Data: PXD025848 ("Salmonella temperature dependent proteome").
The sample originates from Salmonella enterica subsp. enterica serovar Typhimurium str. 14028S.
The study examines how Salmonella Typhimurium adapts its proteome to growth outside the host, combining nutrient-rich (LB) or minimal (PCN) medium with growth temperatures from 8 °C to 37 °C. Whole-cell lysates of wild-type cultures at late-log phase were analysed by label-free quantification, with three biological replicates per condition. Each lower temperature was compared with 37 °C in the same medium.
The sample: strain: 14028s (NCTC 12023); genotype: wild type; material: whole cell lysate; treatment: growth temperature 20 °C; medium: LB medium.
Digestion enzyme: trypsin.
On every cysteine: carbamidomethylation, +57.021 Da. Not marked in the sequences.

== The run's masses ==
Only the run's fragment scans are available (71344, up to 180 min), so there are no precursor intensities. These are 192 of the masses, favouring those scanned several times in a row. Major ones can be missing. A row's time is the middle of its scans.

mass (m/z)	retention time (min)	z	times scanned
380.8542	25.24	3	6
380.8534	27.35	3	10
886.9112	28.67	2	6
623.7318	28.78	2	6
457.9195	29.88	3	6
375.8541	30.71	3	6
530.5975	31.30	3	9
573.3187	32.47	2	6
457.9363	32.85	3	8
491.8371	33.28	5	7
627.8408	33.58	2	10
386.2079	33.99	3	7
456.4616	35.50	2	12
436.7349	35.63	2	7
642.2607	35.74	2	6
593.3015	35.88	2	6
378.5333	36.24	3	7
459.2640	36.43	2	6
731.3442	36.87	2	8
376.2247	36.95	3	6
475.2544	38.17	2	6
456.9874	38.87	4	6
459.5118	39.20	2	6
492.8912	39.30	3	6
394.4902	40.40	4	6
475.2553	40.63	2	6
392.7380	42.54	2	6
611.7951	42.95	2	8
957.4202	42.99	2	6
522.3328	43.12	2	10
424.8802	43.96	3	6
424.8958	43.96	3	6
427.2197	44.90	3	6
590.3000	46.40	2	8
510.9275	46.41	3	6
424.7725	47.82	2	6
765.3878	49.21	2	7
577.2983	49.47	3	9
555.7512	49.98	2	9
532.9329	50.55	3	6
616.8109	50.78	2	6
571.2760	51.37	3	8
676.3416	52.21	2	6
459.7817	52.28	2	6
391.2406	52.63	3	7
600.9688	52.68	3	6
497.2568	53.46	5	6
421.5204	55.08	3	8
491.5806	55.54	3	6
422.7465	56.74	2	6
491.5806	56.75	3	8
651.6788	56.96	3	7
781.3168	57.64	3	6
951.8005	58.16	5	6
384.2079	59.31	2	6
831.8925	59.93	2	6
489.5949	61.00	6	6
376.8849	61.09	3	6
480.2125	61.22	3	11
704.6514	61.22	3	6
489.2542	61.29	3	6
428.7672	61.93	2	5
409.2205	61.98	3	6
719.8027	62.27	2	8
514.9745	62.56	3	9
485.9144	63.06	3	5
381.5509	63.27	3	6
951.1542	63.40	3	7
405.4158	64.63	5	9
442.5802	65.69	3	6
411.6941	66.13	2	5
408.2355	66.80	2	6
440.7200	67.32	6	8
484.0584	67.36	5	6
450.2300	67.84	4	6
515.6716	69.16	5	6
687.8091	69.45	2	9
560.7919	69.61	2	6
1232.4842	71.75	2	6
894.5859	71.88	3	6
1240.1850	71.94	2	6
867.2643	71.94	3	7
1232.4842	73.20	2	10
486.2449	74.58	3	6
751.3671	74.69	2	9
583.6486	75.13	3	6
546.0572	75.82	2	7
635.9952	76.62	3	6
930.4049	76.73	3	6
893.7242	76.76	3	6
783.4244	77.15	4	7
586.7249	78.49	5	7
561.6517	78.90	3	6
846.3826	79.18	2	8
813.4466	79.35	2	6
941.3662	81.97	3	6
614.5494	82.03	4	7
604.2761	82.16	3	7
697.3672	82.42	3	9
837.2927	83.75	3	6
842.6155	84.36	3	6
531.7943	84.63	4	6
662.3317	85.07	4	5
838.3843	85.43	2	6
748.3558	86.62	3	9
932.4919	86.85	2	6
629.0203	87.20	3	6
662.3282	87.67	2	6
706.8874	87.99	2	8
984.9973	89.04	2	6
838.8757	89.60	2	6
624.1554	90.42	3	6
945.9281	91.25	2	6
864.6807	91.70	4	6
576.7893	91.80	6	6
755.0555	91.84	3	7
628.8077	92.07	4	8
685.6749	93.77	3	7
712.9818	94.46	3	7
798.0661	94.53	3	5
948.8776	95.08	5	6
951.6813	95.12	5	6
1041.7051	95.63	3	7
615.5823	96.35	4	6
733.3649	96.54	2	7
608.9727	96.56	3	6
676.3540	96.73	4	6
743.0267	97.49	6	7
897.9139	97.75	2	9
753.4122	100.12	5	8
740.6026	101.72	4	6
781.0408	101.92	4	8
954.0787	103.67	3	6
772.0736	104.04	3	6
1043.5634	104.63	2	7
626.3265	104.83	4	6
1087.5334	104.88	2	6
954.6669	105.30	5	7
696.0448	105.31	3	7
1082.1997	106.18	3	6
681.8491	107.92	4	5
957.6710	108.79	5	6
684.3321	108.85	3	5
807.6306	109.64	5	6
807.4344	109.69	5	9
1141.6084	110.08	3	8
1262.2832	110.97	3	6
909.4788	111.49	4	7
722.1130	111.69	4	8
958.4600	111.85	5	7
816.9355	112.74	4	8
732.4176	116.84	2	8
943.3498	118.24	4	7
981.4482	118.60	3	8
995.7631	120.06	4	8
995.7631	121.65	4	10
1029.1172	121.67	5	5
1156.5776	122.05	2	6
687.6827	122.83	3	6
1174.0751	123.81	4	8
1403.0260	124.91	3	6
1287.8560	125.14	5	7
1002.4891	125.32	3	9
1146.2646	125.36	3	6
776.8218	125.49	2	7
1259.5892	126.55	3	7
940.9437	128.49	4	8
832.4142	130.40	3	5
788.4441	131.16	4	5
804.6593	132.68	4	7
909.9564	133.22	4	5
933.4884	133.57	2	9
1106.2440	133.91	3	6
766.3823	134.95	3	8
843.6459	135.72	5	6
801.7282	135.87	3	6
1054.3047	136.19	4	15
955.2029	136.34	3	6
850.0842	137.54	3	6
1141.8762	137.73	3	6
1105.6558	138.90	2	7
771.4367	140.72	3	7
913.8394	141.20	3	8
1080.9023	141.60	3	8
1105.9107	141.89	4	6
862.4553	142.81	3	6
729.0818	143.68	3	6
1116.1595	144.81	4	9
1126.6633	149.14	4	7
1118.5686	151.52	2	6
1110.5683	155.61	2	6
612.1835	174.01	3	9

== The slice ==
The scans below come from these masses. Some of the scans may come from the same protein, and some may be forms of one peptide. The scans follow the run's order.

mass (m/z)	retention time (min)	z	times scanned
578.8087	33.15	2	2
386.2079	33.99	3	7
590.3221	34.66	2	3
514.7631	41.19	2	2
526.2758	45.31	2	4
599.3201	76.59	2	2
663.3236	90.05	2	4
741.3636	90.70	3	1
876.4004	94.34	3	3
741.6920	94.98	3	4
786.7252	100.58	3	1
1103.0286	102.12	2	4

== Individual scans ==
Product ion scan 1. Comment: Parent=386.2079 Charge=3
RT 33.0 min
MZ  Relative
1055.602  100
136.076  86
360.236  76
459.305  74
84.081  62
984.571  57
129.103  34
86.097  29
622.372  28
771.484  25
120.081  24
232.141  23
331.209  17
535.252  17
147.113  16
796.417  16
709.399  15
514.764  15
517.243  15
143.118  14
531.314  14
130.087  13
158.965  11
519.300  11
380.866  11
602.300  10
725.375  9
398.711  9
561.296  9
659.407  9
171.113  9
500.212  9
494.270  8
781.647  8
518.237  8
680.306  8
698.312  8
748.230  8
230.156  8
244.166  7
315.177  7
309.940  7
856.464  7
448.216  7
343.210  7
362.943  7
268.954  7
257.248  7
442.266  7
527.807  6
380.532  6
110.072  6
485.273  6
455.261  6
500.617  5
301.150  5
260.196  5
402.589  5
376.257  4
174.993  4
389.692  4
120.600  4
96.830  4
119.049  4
Leading candidate: KGDFSYVGRK
Conf.: very high
Source protein: sn-glycerol-3-phosphate-binding periplasmic protein UgpB (ugpB, Q7CPK0)
Peak assignments: Imm-K-17 (84.081), Imm-F (120.081), y1-18 (129.103), y1-17 (130.087), Imm-Y (136.076), y1 (147.113), y4^2+ (230.156), b3 (301.150), y3-17 (343.210), y3 (360.236), precursor-17^3+ (380.532), b4 (448.216), y4 (459.305), y9^2+ (514.764), b5-18 (517.243), b5 (535.252), y5 (622.372), b6-18 (680.306), b6 (698.312), y6 (709.399), y7 (856.464)

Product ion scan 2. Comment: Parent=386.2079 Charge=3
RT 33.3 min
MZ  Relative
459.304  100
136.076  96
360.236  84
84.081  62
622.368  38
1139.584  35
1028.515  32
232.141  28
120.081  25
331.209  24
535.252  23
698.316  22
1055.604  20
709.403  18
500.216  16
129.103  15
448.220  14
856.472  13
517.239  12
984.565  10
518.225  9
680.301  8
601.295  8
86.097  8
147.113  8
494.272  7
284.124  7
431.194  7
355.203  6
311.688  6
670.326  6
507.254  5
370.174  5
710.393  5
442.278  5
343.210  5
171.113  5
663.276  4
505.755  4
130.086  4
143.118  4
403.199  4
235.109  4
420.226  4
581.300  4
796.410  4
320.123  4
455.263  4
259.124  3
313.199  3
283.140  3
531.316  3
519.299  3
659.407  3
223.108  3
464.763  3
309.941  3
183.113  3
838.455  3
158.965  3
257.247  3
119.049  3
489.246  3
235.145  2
The same precursor as scan 1 and at about the same time. The peaks in common include that scan's b5, b6, y1, y3, y4, y5, y6 and y7.
Leading candidate: KGDFSYVGRK
Conf.: very high
Source protein: sn-glycerol-3-phosphate-binding periplasmic protein UgpB (ugpB, Q7CPK0)
Peak assignments: Imm-K-17 (84.081), Imm-F (120.081), y1-18 (129.103), y1-17 (130.086), Imm-Y (136.076), y1 (147.113), FS internal (235.109), b5-18^2+ (259.124), b3-18 (283.140), b3-17 (284.124), y5^2+ (311.688), VGR internal (313.199), GDF internal (320.123), y3-17 (343.210), y6^2+ (355.203), y3 (360.236), y7-17^2+ (420.226), b4-17 (431.194), y4-17 (442.278), b4 (448.220), y4 (459.304), b9^2+ (505.755), a5 (507.254), b5-18 (517.239), b5-17 (518.225), b5 (535.252), y5 (622.368), a6 (670.326), b6-18 (680.301), b6 (698.316), y6 (709.403), y7-18 (838.455), y7 (856.472), y9 (1028.515)

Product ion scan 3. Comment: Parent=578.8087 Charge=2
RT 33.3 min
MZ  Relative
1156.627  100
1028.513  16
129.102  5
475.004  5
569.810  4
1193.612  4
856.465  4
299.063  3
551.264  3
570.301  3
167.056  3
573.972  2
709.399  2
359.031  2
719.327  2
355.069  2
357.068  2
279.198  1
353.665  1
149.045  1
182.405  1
The same neutral mass as scan 2, in a different charge state and at about the same time. The peaks in common include scan 2's y6, y7 and y9.
Leading candidate: KGDFSYVGRK
Conf.: high
Source protein: sn-glycerol-3-phosphate-binding periplasmic protein UgpB (ugpB, Q7CPK0)
Peak assignments: y1-18 (129.102), precursor-18^2+ (569.810), precursor-17^2+ (570.301), y6 (709.399), y7 (856.465), y9 (1028.513)

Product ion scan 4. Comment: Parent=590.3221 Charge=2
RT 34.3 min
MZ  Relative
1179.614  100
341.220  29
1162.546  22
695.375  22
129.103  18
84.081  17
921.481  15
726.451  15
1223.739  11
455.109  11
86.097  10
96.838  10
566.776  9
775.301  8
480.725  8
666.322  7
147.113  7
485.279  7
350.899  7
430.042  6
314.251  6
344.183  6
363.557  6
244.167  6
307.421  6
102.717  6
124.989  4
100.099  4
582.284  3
Leading candidate: KAGLDPEQPPK
Conf.: high
Source protein: sn-glycerol-3-phosphate-binding periplasmic protein UgpB (ugpB, Q7CPK0)
Peak assignments: Imm-K-17 (84.081), Imm-L/I (86.097), y1-18 (129.103), y1 (147.113), y2 (244.167), y3 (341.220), b5 (485.279), y6 (695.375)

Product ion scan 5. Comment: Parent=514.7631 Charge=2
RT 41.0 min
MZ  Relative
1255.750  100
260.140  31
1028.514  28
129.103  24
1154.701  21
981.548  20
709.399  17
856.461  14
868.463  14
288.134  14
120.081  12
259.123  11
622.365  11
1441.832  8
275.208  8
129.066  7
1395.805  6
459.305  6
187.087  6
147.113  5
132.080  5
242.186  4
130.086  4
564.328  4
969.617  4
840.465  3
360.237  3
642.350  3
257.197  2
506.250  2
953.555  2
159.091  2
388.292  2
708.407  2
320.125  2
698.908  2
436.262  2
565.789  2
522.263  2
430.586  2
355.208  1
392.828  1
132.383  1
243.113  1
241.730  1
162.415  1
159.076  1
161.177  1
Against scan 1, the neutral mass is about 128.09 Da lighter. The peaks in common include scan 1's y1, y3, y4, y5, y6 and y7. Moved by the same mass: scan 1's b4 to 320.125 (b3 here).
Leading candidate: GDFSYVGRK
Conf.: very high
Source protein: sn-glycerol-3-phosphate-binding periplasmic protein UgpB (ugpB, Q7CPK0)
Peak assignments: Imm-F (120.081), y1-18 (129.103), y1-17 (130.086), y1 (147.113), b3 (320.125), y6^2+ (355.208), y3 (360.237), y4 (459.305), precursor-17^2+ (506.250), y5 (622.365), y6 (709.399), y7 (856.461), precursor (1028.514)
Probable second peptide in the scan: TWTGQGRTPAVIKK, charge 3, m/z 514.96; its peaks: y2 (275.208), b2 (288.134), y3 (388.292), y9 (969.617), y11 (1154.701), y12 (1255.750), y13 (1441.832)

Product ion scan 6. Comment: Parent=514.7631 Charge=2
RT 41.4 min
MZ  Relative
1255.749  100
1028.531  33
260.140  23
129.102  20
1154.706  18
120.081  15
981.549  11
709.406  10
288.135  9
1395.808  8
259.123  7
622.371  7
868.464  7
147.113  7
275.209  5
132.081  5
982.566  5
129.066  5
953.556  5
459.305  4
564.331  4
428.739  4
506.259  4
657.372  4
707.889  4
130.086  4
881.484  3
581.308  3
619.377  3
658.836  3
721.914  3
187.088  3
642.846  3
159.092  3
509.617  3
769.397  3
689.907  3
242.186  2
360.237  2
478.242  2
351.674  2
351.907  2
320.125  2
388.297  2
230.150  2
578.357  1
Same precursor as scan 5 and at about the same time. The peaks in common include scan 5's b3, y1, y3, y4, y5 and y6.
Leading candidate: GDFSYVGRK
Conf.: high
Source protein: sn-glycerol-3-phosphate-binding periplasmic protein UgpB (ugpB, Q7CPK0)
Peak assignments: Imm-F (120.081), y1-18 (129.102), y1-17 (130.086), y1 (147.113), b3 (320.125), y3 (360.237), y7^2+ (428.739), y4 (459.305), y5 (622.371), y6 (709.406)

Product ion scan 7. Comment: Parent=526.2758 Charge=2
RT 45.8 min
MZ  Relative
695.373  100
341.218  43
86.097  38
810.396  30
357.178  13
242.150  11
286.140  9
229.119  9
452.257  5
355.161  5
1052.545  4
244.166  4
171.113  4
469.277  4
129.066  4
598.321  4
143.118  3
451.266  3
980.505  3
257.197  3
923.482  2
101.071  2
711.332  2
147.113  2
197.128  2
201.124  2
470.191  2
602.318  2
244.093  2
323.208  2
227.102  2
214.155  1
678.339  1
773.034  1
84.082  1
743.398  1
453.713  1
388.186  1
Relative to scan 4, the neutral mass is about 128.09 Da lighter. Shared peaks include that scan's y1, y2, y3 and y6. Moved by the same mass: scan 4's b5 to 357.178 (b4 here).
Leading candidate: AGLDPEQPPK
Conf.: very high
Source protein: sn-glycerol-3-phosphate-binding periplasmic protein UgpB (ugpB, Q7CPK0)
Peak assignments: Imm-K-17 (84.082), Imm-L/I (86.097), a2 (101.071), b2 (129.066), GL-28 internal (143.118), y1 (147.113), GL internal (171.113), LD-28 internal (201.124), a3 (214.155), PE internal (227.102), LD internal (229.119), b3 (242.150), y2 (244.166), GLD internal (286.140), y3-18 (323.208), y3 (341.218), PEQ internal (355.161), b4 (357.178), y4-18 (451.266), y4 (469.277), DPEQ internal (470.191), y5 (598.321), y6 (695.373), b7 (711.332), y7 (810.396), y8 (923.482), y9 (980.505)

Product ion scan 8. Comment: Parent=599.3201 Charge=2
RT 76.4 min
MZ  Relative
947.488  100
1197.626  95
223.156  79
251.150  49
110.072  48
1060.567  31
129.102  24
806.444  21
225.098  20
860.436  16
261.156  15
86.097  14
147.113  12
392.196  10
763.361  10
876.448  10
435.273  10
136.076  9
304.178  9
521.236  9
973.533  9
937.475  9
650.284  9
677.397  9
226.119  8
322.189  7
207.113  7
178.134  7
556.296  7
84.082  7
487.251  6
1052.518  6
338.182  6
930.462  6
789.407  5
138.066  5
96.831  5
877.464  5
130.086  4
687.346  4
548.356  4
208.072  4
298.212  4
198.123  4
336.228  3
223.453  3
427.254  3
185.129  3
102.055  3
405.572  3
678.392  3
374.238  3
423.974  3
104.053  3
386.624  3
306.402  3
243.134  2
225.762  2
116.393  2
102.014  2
Leading candidate: HIALLEEMNK
Conf.: very high
Source protein: sn-glycerol-3-phosphate-binding periplasmic protein UgpB (ugpB, Q7CPK0)
Peak assignments: Imm-K-17 (84.082), Imm-L/I (86.097), Imm-E (102.055), Imm-M (104.053), Imm-H (110.072), y1-18 (129.102), y1-17 (130.086), y1 (147.113), IA internal (185.129), a2 (223.156), LE internal (243.134), b2 (251.150), y2 (261.156), IAL internal (298.212), b3-18 (304.178), b3 (322.189), y3 (392.196), ALLE internal (427.254), b4 (435.273), y4 (521.236), b5 (548.356), y5 (650.284), b6 (677.397), y6 (763.361), b7 (806.444), y7 (876.448), y8-17 (930.462), b8 (937.475), y8 (947.488), y9 (1060.567), precursor (1197.626)

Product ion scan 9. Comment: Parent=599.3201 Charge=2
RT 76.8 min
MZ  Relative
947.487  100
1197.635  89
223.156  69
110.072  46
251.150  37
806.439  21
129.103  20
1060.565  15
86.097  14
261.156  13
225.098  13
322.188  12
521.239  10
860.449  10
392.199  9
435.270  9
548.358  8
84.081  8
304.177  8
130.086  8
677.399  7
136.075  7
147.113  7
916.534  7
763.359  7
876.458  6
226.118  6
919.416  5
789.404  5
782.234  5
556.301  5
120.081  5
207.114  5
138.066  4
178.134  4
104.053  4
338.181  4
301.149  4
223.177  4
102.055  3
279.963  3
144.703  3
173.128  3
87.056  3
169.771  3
Same precursor as scan 8 and at about the same time. The peaks in common include that scan's y1, y2, y3, y4, y6, y7, y8 and y9.
Leading candidate: HIALLEEMNK
Conf.: very high
Source protein: sn-glycerol-3-phosphate-binding periplasmic protein UgpB (ugpB, Q7CPK0)
Peak assignments: Imm-K-17 (84.081), Imm-L/I (86.097), Imm-N (87.056), Imm-E (102.055), Imm-M (104.053), Imm-H (110.072), y1-18 (129.103), y1-17 (130.086), y1 (147.113), a2 (223.156), b2 (251.150), y2 (261.156), b3-18 (304.177), b3 (322.188), y3 (392.199), b4 (435.270), y4 (521.239), b5 (548.358), b6 (677.399), y6 (763.359), b7 (806.439), y7 (876.458), y8 (947.487), y9 (1060.565), precursor (1197.635)

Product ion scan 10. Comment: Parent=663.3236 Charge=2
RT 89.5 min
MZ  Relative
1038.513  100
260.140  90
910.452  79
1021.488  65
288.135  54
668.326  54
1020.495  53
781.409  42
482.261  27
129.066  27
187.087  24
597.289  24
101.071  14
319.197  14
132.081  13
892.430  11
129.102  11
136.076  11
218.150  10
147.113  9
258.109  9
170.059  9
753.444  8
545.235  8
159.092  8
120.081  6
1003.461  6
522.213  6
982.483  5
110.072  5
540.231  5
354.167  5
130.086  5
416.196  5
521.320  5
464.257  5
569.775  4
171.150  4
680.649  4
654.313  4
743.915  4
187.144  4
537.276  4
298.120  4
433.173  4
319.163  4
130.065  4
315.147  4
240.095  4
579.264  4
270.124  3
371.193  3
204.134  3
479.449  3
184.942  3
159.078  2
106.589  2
Leading candidate: TWQELADYTAK
Conf.: very high
Source protein: sn-glycerol-3-phosphate-binding periplasmic protein UgpB (ugpB, Q7CPK0)
Peak assignments: Imm-Q (101.071), y1-18 (129.102), y1-17 (130.086), Imm-Y (136.076), y1 (147.113), Imm-W (159.092), y2 (218.150), QE internal (258.109), a2 (260.140), b2-18 (270.124), b2 (288.135), WQ internal (315.147), y3 (319.197), QEL internal (371.193), b3 (416.196), y4 (482.261), b4 (545.235), y5 (597.289), precursor-18^2+ (654.313), y6 (668.326), y7 (781.409), y8 (910.452), y9-18 (1020.495), y9-17 (1021.488), y9 (1038.513)

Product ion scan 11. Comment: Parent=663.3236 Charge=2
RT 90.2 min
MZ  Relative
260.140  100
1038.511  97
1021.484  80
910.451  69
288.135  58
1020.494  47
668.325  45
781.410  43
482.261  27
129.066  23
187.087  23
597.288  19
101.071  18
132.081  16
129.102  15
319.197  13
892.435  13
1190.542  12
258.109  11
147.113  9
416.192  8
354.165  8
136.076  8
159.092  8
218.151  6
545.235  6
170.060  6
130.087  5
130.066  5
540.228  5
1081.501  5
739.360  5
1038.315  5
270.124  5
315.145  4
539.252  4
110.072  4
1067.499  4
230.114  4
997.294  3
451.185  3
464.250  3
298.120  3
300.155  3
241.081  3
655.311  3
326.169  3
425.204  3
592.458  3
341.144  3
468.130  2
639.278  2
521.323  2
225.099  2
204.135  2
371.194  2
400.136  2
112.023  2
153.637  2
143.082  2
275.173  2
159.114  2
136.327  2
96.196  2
The same precursor as scan 10. The peaks in common include scan 10's y2, y3, y4, y5, y6, y7, y8 and y9.
Leading candidate: TWQELADYTAK
Conf.: very high
Source protein: sn-glycerol-3-phosphate-binding periplasmic protein UgpB (ugpB, Q7CPK0)
Peak assignments: Imm-Q (101.071), y1-18 (129.102), y1-17 (130.087), Imm-Y (136.076), y1 (147.113), Imm-W (159.092), y2 (218.151), QE-28 internal (230.114), QE internal (258.109), a2 (260.140), b2-18 (270.124), b2 (288.135), LAD internal (300.155), WQ internal (315.145), y3 (319.197), QEL internal (371.194), b3 (416.192), ADYT internal (451.185), y4-18 (464.250), y4 (482.261), b4 (545.235), y5 (597.288), y6 (668.325), y7 (781.410), y8-18 (892.435), y8 (910.451), y9-18 (1020.494), y9-17 (1021.484), y9 (1038.511)

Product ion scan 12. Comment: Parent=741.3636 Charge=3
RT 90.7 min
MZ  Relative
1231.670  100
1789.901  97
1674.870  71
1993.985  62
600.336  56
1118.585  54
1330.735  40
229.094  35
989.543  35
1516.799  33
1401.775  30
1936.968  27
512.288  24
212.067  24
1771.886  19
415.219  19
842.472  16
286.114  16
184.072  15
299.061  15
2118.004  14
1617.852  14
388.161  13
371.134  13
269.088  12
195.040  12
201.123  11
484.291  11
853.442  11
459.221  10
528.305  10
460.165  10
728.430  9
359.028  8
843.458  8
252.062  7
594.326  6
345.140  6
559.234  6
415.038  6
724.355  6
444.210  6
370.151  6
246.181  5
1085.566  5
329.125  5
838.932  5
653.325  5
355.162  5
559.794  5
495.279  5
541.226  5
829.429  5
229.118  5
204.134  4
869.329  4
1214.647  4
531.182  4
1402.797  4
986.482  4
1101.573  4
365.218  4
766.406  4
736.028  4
Leading candidate: NNGFDGTDAVLEFNKPEQVK
Conf.: very high
Source protein: sn-glycerol-3-phosphate-binding periplasmic protein UgpB (ugpB, Q7CPK0)
Peak assignments: b2-17 (212.067), b2 (229.094), y2 (246.181), b3-17 (269.088), b3 (286.114), GTDA internal (345.140), PEQ internal (355.162), y8^2+ (495.279), b5-17 (531.182), y9^2+ (559.794), y5 (600.336), y6 (728.430), y15-17^2+ (829.429), y7 (842.472), y8 (989.543), y9 (1118.585), y10-17 (1214.647), y10 (1231.670), y11 (1330.735), y12 (1401.775), y13 (1516.799), y14 (1617.852), y15 (1674.870), y16-18 (1771.886), y16 (1789.901), y17 (1936.968), y18 (1993.985)

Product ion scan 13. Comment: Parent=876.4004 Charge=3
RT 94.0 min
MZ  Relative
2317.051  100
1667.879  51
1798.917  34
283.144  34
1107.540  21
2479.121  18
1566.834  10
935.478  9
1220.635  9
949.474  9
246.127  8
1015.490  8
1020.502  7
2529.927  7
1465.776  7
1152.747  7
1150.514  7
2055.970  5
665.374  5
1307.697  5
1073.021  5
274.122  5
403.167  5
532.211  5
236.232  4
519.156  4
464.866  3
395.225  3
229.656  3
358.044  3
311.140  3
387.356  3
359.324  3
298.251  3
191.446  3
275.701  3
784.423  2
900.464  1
Leading candidate: FYN[+0.9840]GDCAMTTASSGSLANIRQYAK
Conf.: high
Source protein: sn-glycerol-3-phosphate-binding periplasmic protein UgpB (ugpB, Q7CPK0)
Peak assignments: a2 (283.144), b2 (311.140), y5 (665.374), y18^2+ (935.478), y19^2+ (1015.490), y20^2+ (1073.021), y22-17^2+ (1150.514), y12 (1307.697), y14 (1465.776), y15 (1566.834), y16 (1667.879), y17 (1798.917), y22 (2317.051)

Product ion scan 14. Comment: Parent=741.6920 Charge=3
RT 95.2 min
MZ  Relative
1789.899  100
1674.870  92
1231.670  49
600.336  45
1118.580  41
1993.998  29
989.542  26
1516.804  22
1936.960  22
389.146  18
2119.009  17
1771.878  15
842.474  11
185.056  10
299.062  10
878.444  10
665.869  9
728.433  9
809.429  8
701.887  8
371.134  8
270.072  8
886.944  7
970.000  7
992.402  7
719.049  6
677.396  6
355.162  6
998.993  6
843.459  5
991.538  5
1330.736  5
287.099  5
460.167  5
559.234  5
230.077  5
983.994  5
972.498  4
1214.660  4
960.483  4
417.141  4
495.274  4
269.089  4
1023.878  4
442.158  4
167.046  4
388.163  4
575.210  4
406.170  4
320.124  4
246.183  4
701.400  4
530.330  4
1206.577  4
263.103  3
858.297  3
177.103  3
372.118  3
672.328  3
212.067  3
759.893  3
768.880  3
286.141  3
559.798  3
Against scan 12, the neutral mass is about 0.99 Da heavier. Recurring here: scan 12's y9^2+, y10, y11, y13, y15, y16, y17 and y18. Moved by the same mass: that scan's b2 to 230.077, b3 to 287.099.
Leading candidate: NN[+0.9840]GFDGTDAVLEFNKPEQVK
Conf.: high
Source protein: sn-glycerol-3-phosphate-binding periplasmic protein UgpB (ugpB, Q7CPK0)
Peak assignments: b2-18 (212.067), b2 (230.077), y2 (246.183), FD internal (263.103), b3-18 (269.089), b3-17 (270.072), DAV internal (286.141), b3 (287.099), N[+0.9840]GF internal (320.124), PEQ internal (355.162), b4-17 (417.141), y8^2+ (495.274), y9^2+ (559.798), y5 (600.336), y11^2+ (665.869), y12^2+ (701.400), y6 (728.433), y14^2+ (809.429), y7 (842.474), y16-17^2+ (886.944), y17-17^2+ (960.483), y8 (989.542), b10 (992.402), y9 (1118.580), y10 (1231.670), y11 (1330.736), y13 (1516.804), y15 (1674.870), y16-18 (1771.878), y16 (1789.899), y17 (1936.960), y18 (1993.998)

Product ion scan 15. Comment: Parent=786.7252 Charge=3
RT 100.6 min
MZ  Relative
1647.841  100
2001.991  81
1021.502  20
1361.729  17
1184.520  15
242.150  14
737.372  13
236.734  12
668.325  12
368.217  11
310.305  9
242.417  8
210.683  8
Relative to scan 7, the neutral mass is about 1306.62 Da heavier. Shared peaks include that scan's b3. Shifted by that mass: that scan's y3 to 1647.841 (y14 here), y6 to 2001.991 (y17 here).
Leading candidate: AGLDPEQPPKTWQELADYTAK
Conf.: low
Source protein: sn-glycerol-3-phosphate-binding periplasmic protein UgpB (ugpB, Q7CPK0), if the peptide is right
Peak assignments: b3 (242.150), y6 (668.325), y9-17 (1021.502), y14 (1647.841), y17 (2001.991)

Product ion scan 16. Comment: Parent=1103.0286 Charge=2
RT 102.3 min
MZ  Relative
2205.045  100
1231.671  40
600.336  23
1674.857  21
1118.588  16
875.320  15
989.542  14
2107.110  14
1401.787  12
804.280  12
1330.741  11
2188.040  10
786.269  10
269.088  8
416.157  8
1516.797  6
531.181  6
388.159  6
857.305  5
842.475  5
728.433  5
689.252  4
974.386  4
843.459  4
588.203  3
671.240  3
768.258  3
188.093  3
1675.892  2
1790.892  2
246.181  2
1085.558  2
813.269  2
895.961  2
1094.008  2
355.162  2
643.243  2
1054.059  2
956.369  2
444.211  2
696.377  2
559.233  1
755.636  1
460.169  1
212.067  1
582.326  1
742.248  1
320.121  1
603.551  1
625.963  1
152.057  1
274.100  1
Leading candidate: N[-17.0265]NGFDGTDAVLEFNKPEQVK
Conf.: very low
Other possibilities: NN[-17.0265]GFDGTDAVLEFNKPEQVK (very low)
Positional isomers that this scan does not fully resolve.
Source protein: sn-glycerol-3-phosphate-binding periplasmic protein UgpB (ugpB, Q7CPK0), if the peptide is right
Peak assignments for the first candidate: b2 (212.067), y2 (246.181), b3 (269.088), PEQ internal (355.162), a4 (388.159), b4 (416.157), b5 (531.181), y5-18 (582.326), b6 (588.203), y5 (600.336), b7-18 (671.240), b7 (689.252), y6 (728.433), b8-18 (786.269), b8 (804.280), y7 (842.475), b9-18 (857.305), b9 (875.320), b10-18 (956.369), b10 (974.386), y8 (989.542), y9 (1118.588), y10 (1231.671), y11 (1330.741), y12 (1401.787), y13 (1516.797), y15 (1674.857), precursor (2205.045)

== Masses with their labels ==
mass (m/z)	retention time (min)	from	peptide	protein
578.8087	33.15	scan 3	KGDFSYVGRK	ugpB
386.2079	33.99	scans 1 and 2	KGDFSYVGRK	ugpB
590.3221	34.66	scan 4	KAGLDPEQPPK	ugpB
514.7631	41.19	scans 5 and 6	GDFSYVGRK	ugpB
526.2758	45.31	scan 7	AGLDPEQPPK	ugpB
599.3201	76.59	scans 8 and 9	HIALLEEMNK	ugpB
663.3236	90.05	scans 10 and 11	TWQELADYTAK	ugpB
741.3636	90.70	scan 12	NNGFDGTDAVLEFNKPEQVK	ugpB
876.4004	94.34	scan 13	FYN[+0.9840]GDCAMTTASSGSLANIRQYAK	ugpB
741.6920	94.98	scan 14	NN[+0.9840]GFDGTDAVLEFNKPEQVK	ugpB
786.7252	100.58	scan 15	AGLDPEQPPKTWQELADYTAK (uncertain)	ugpB, if the peptide is right
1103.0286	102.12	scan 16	N[-17.0265]NGFDGTDAVLEFNKPEQVK (only a guess)	ugpB, if the peptide is right

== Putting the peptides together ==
- Scans 1, 2, 3, 4, 5, 6, 7, 8, 9, 10, 11, 12, 13 and 14: 8 peptides of sn-glycerol-3-phosphate-binding periplasmic protein UgpB (ugpB, Q7CPK0). These scans cover residues 157-178, 213-252 and 259-282 of its 438 residues. Scans 15 and 16 may belong here too.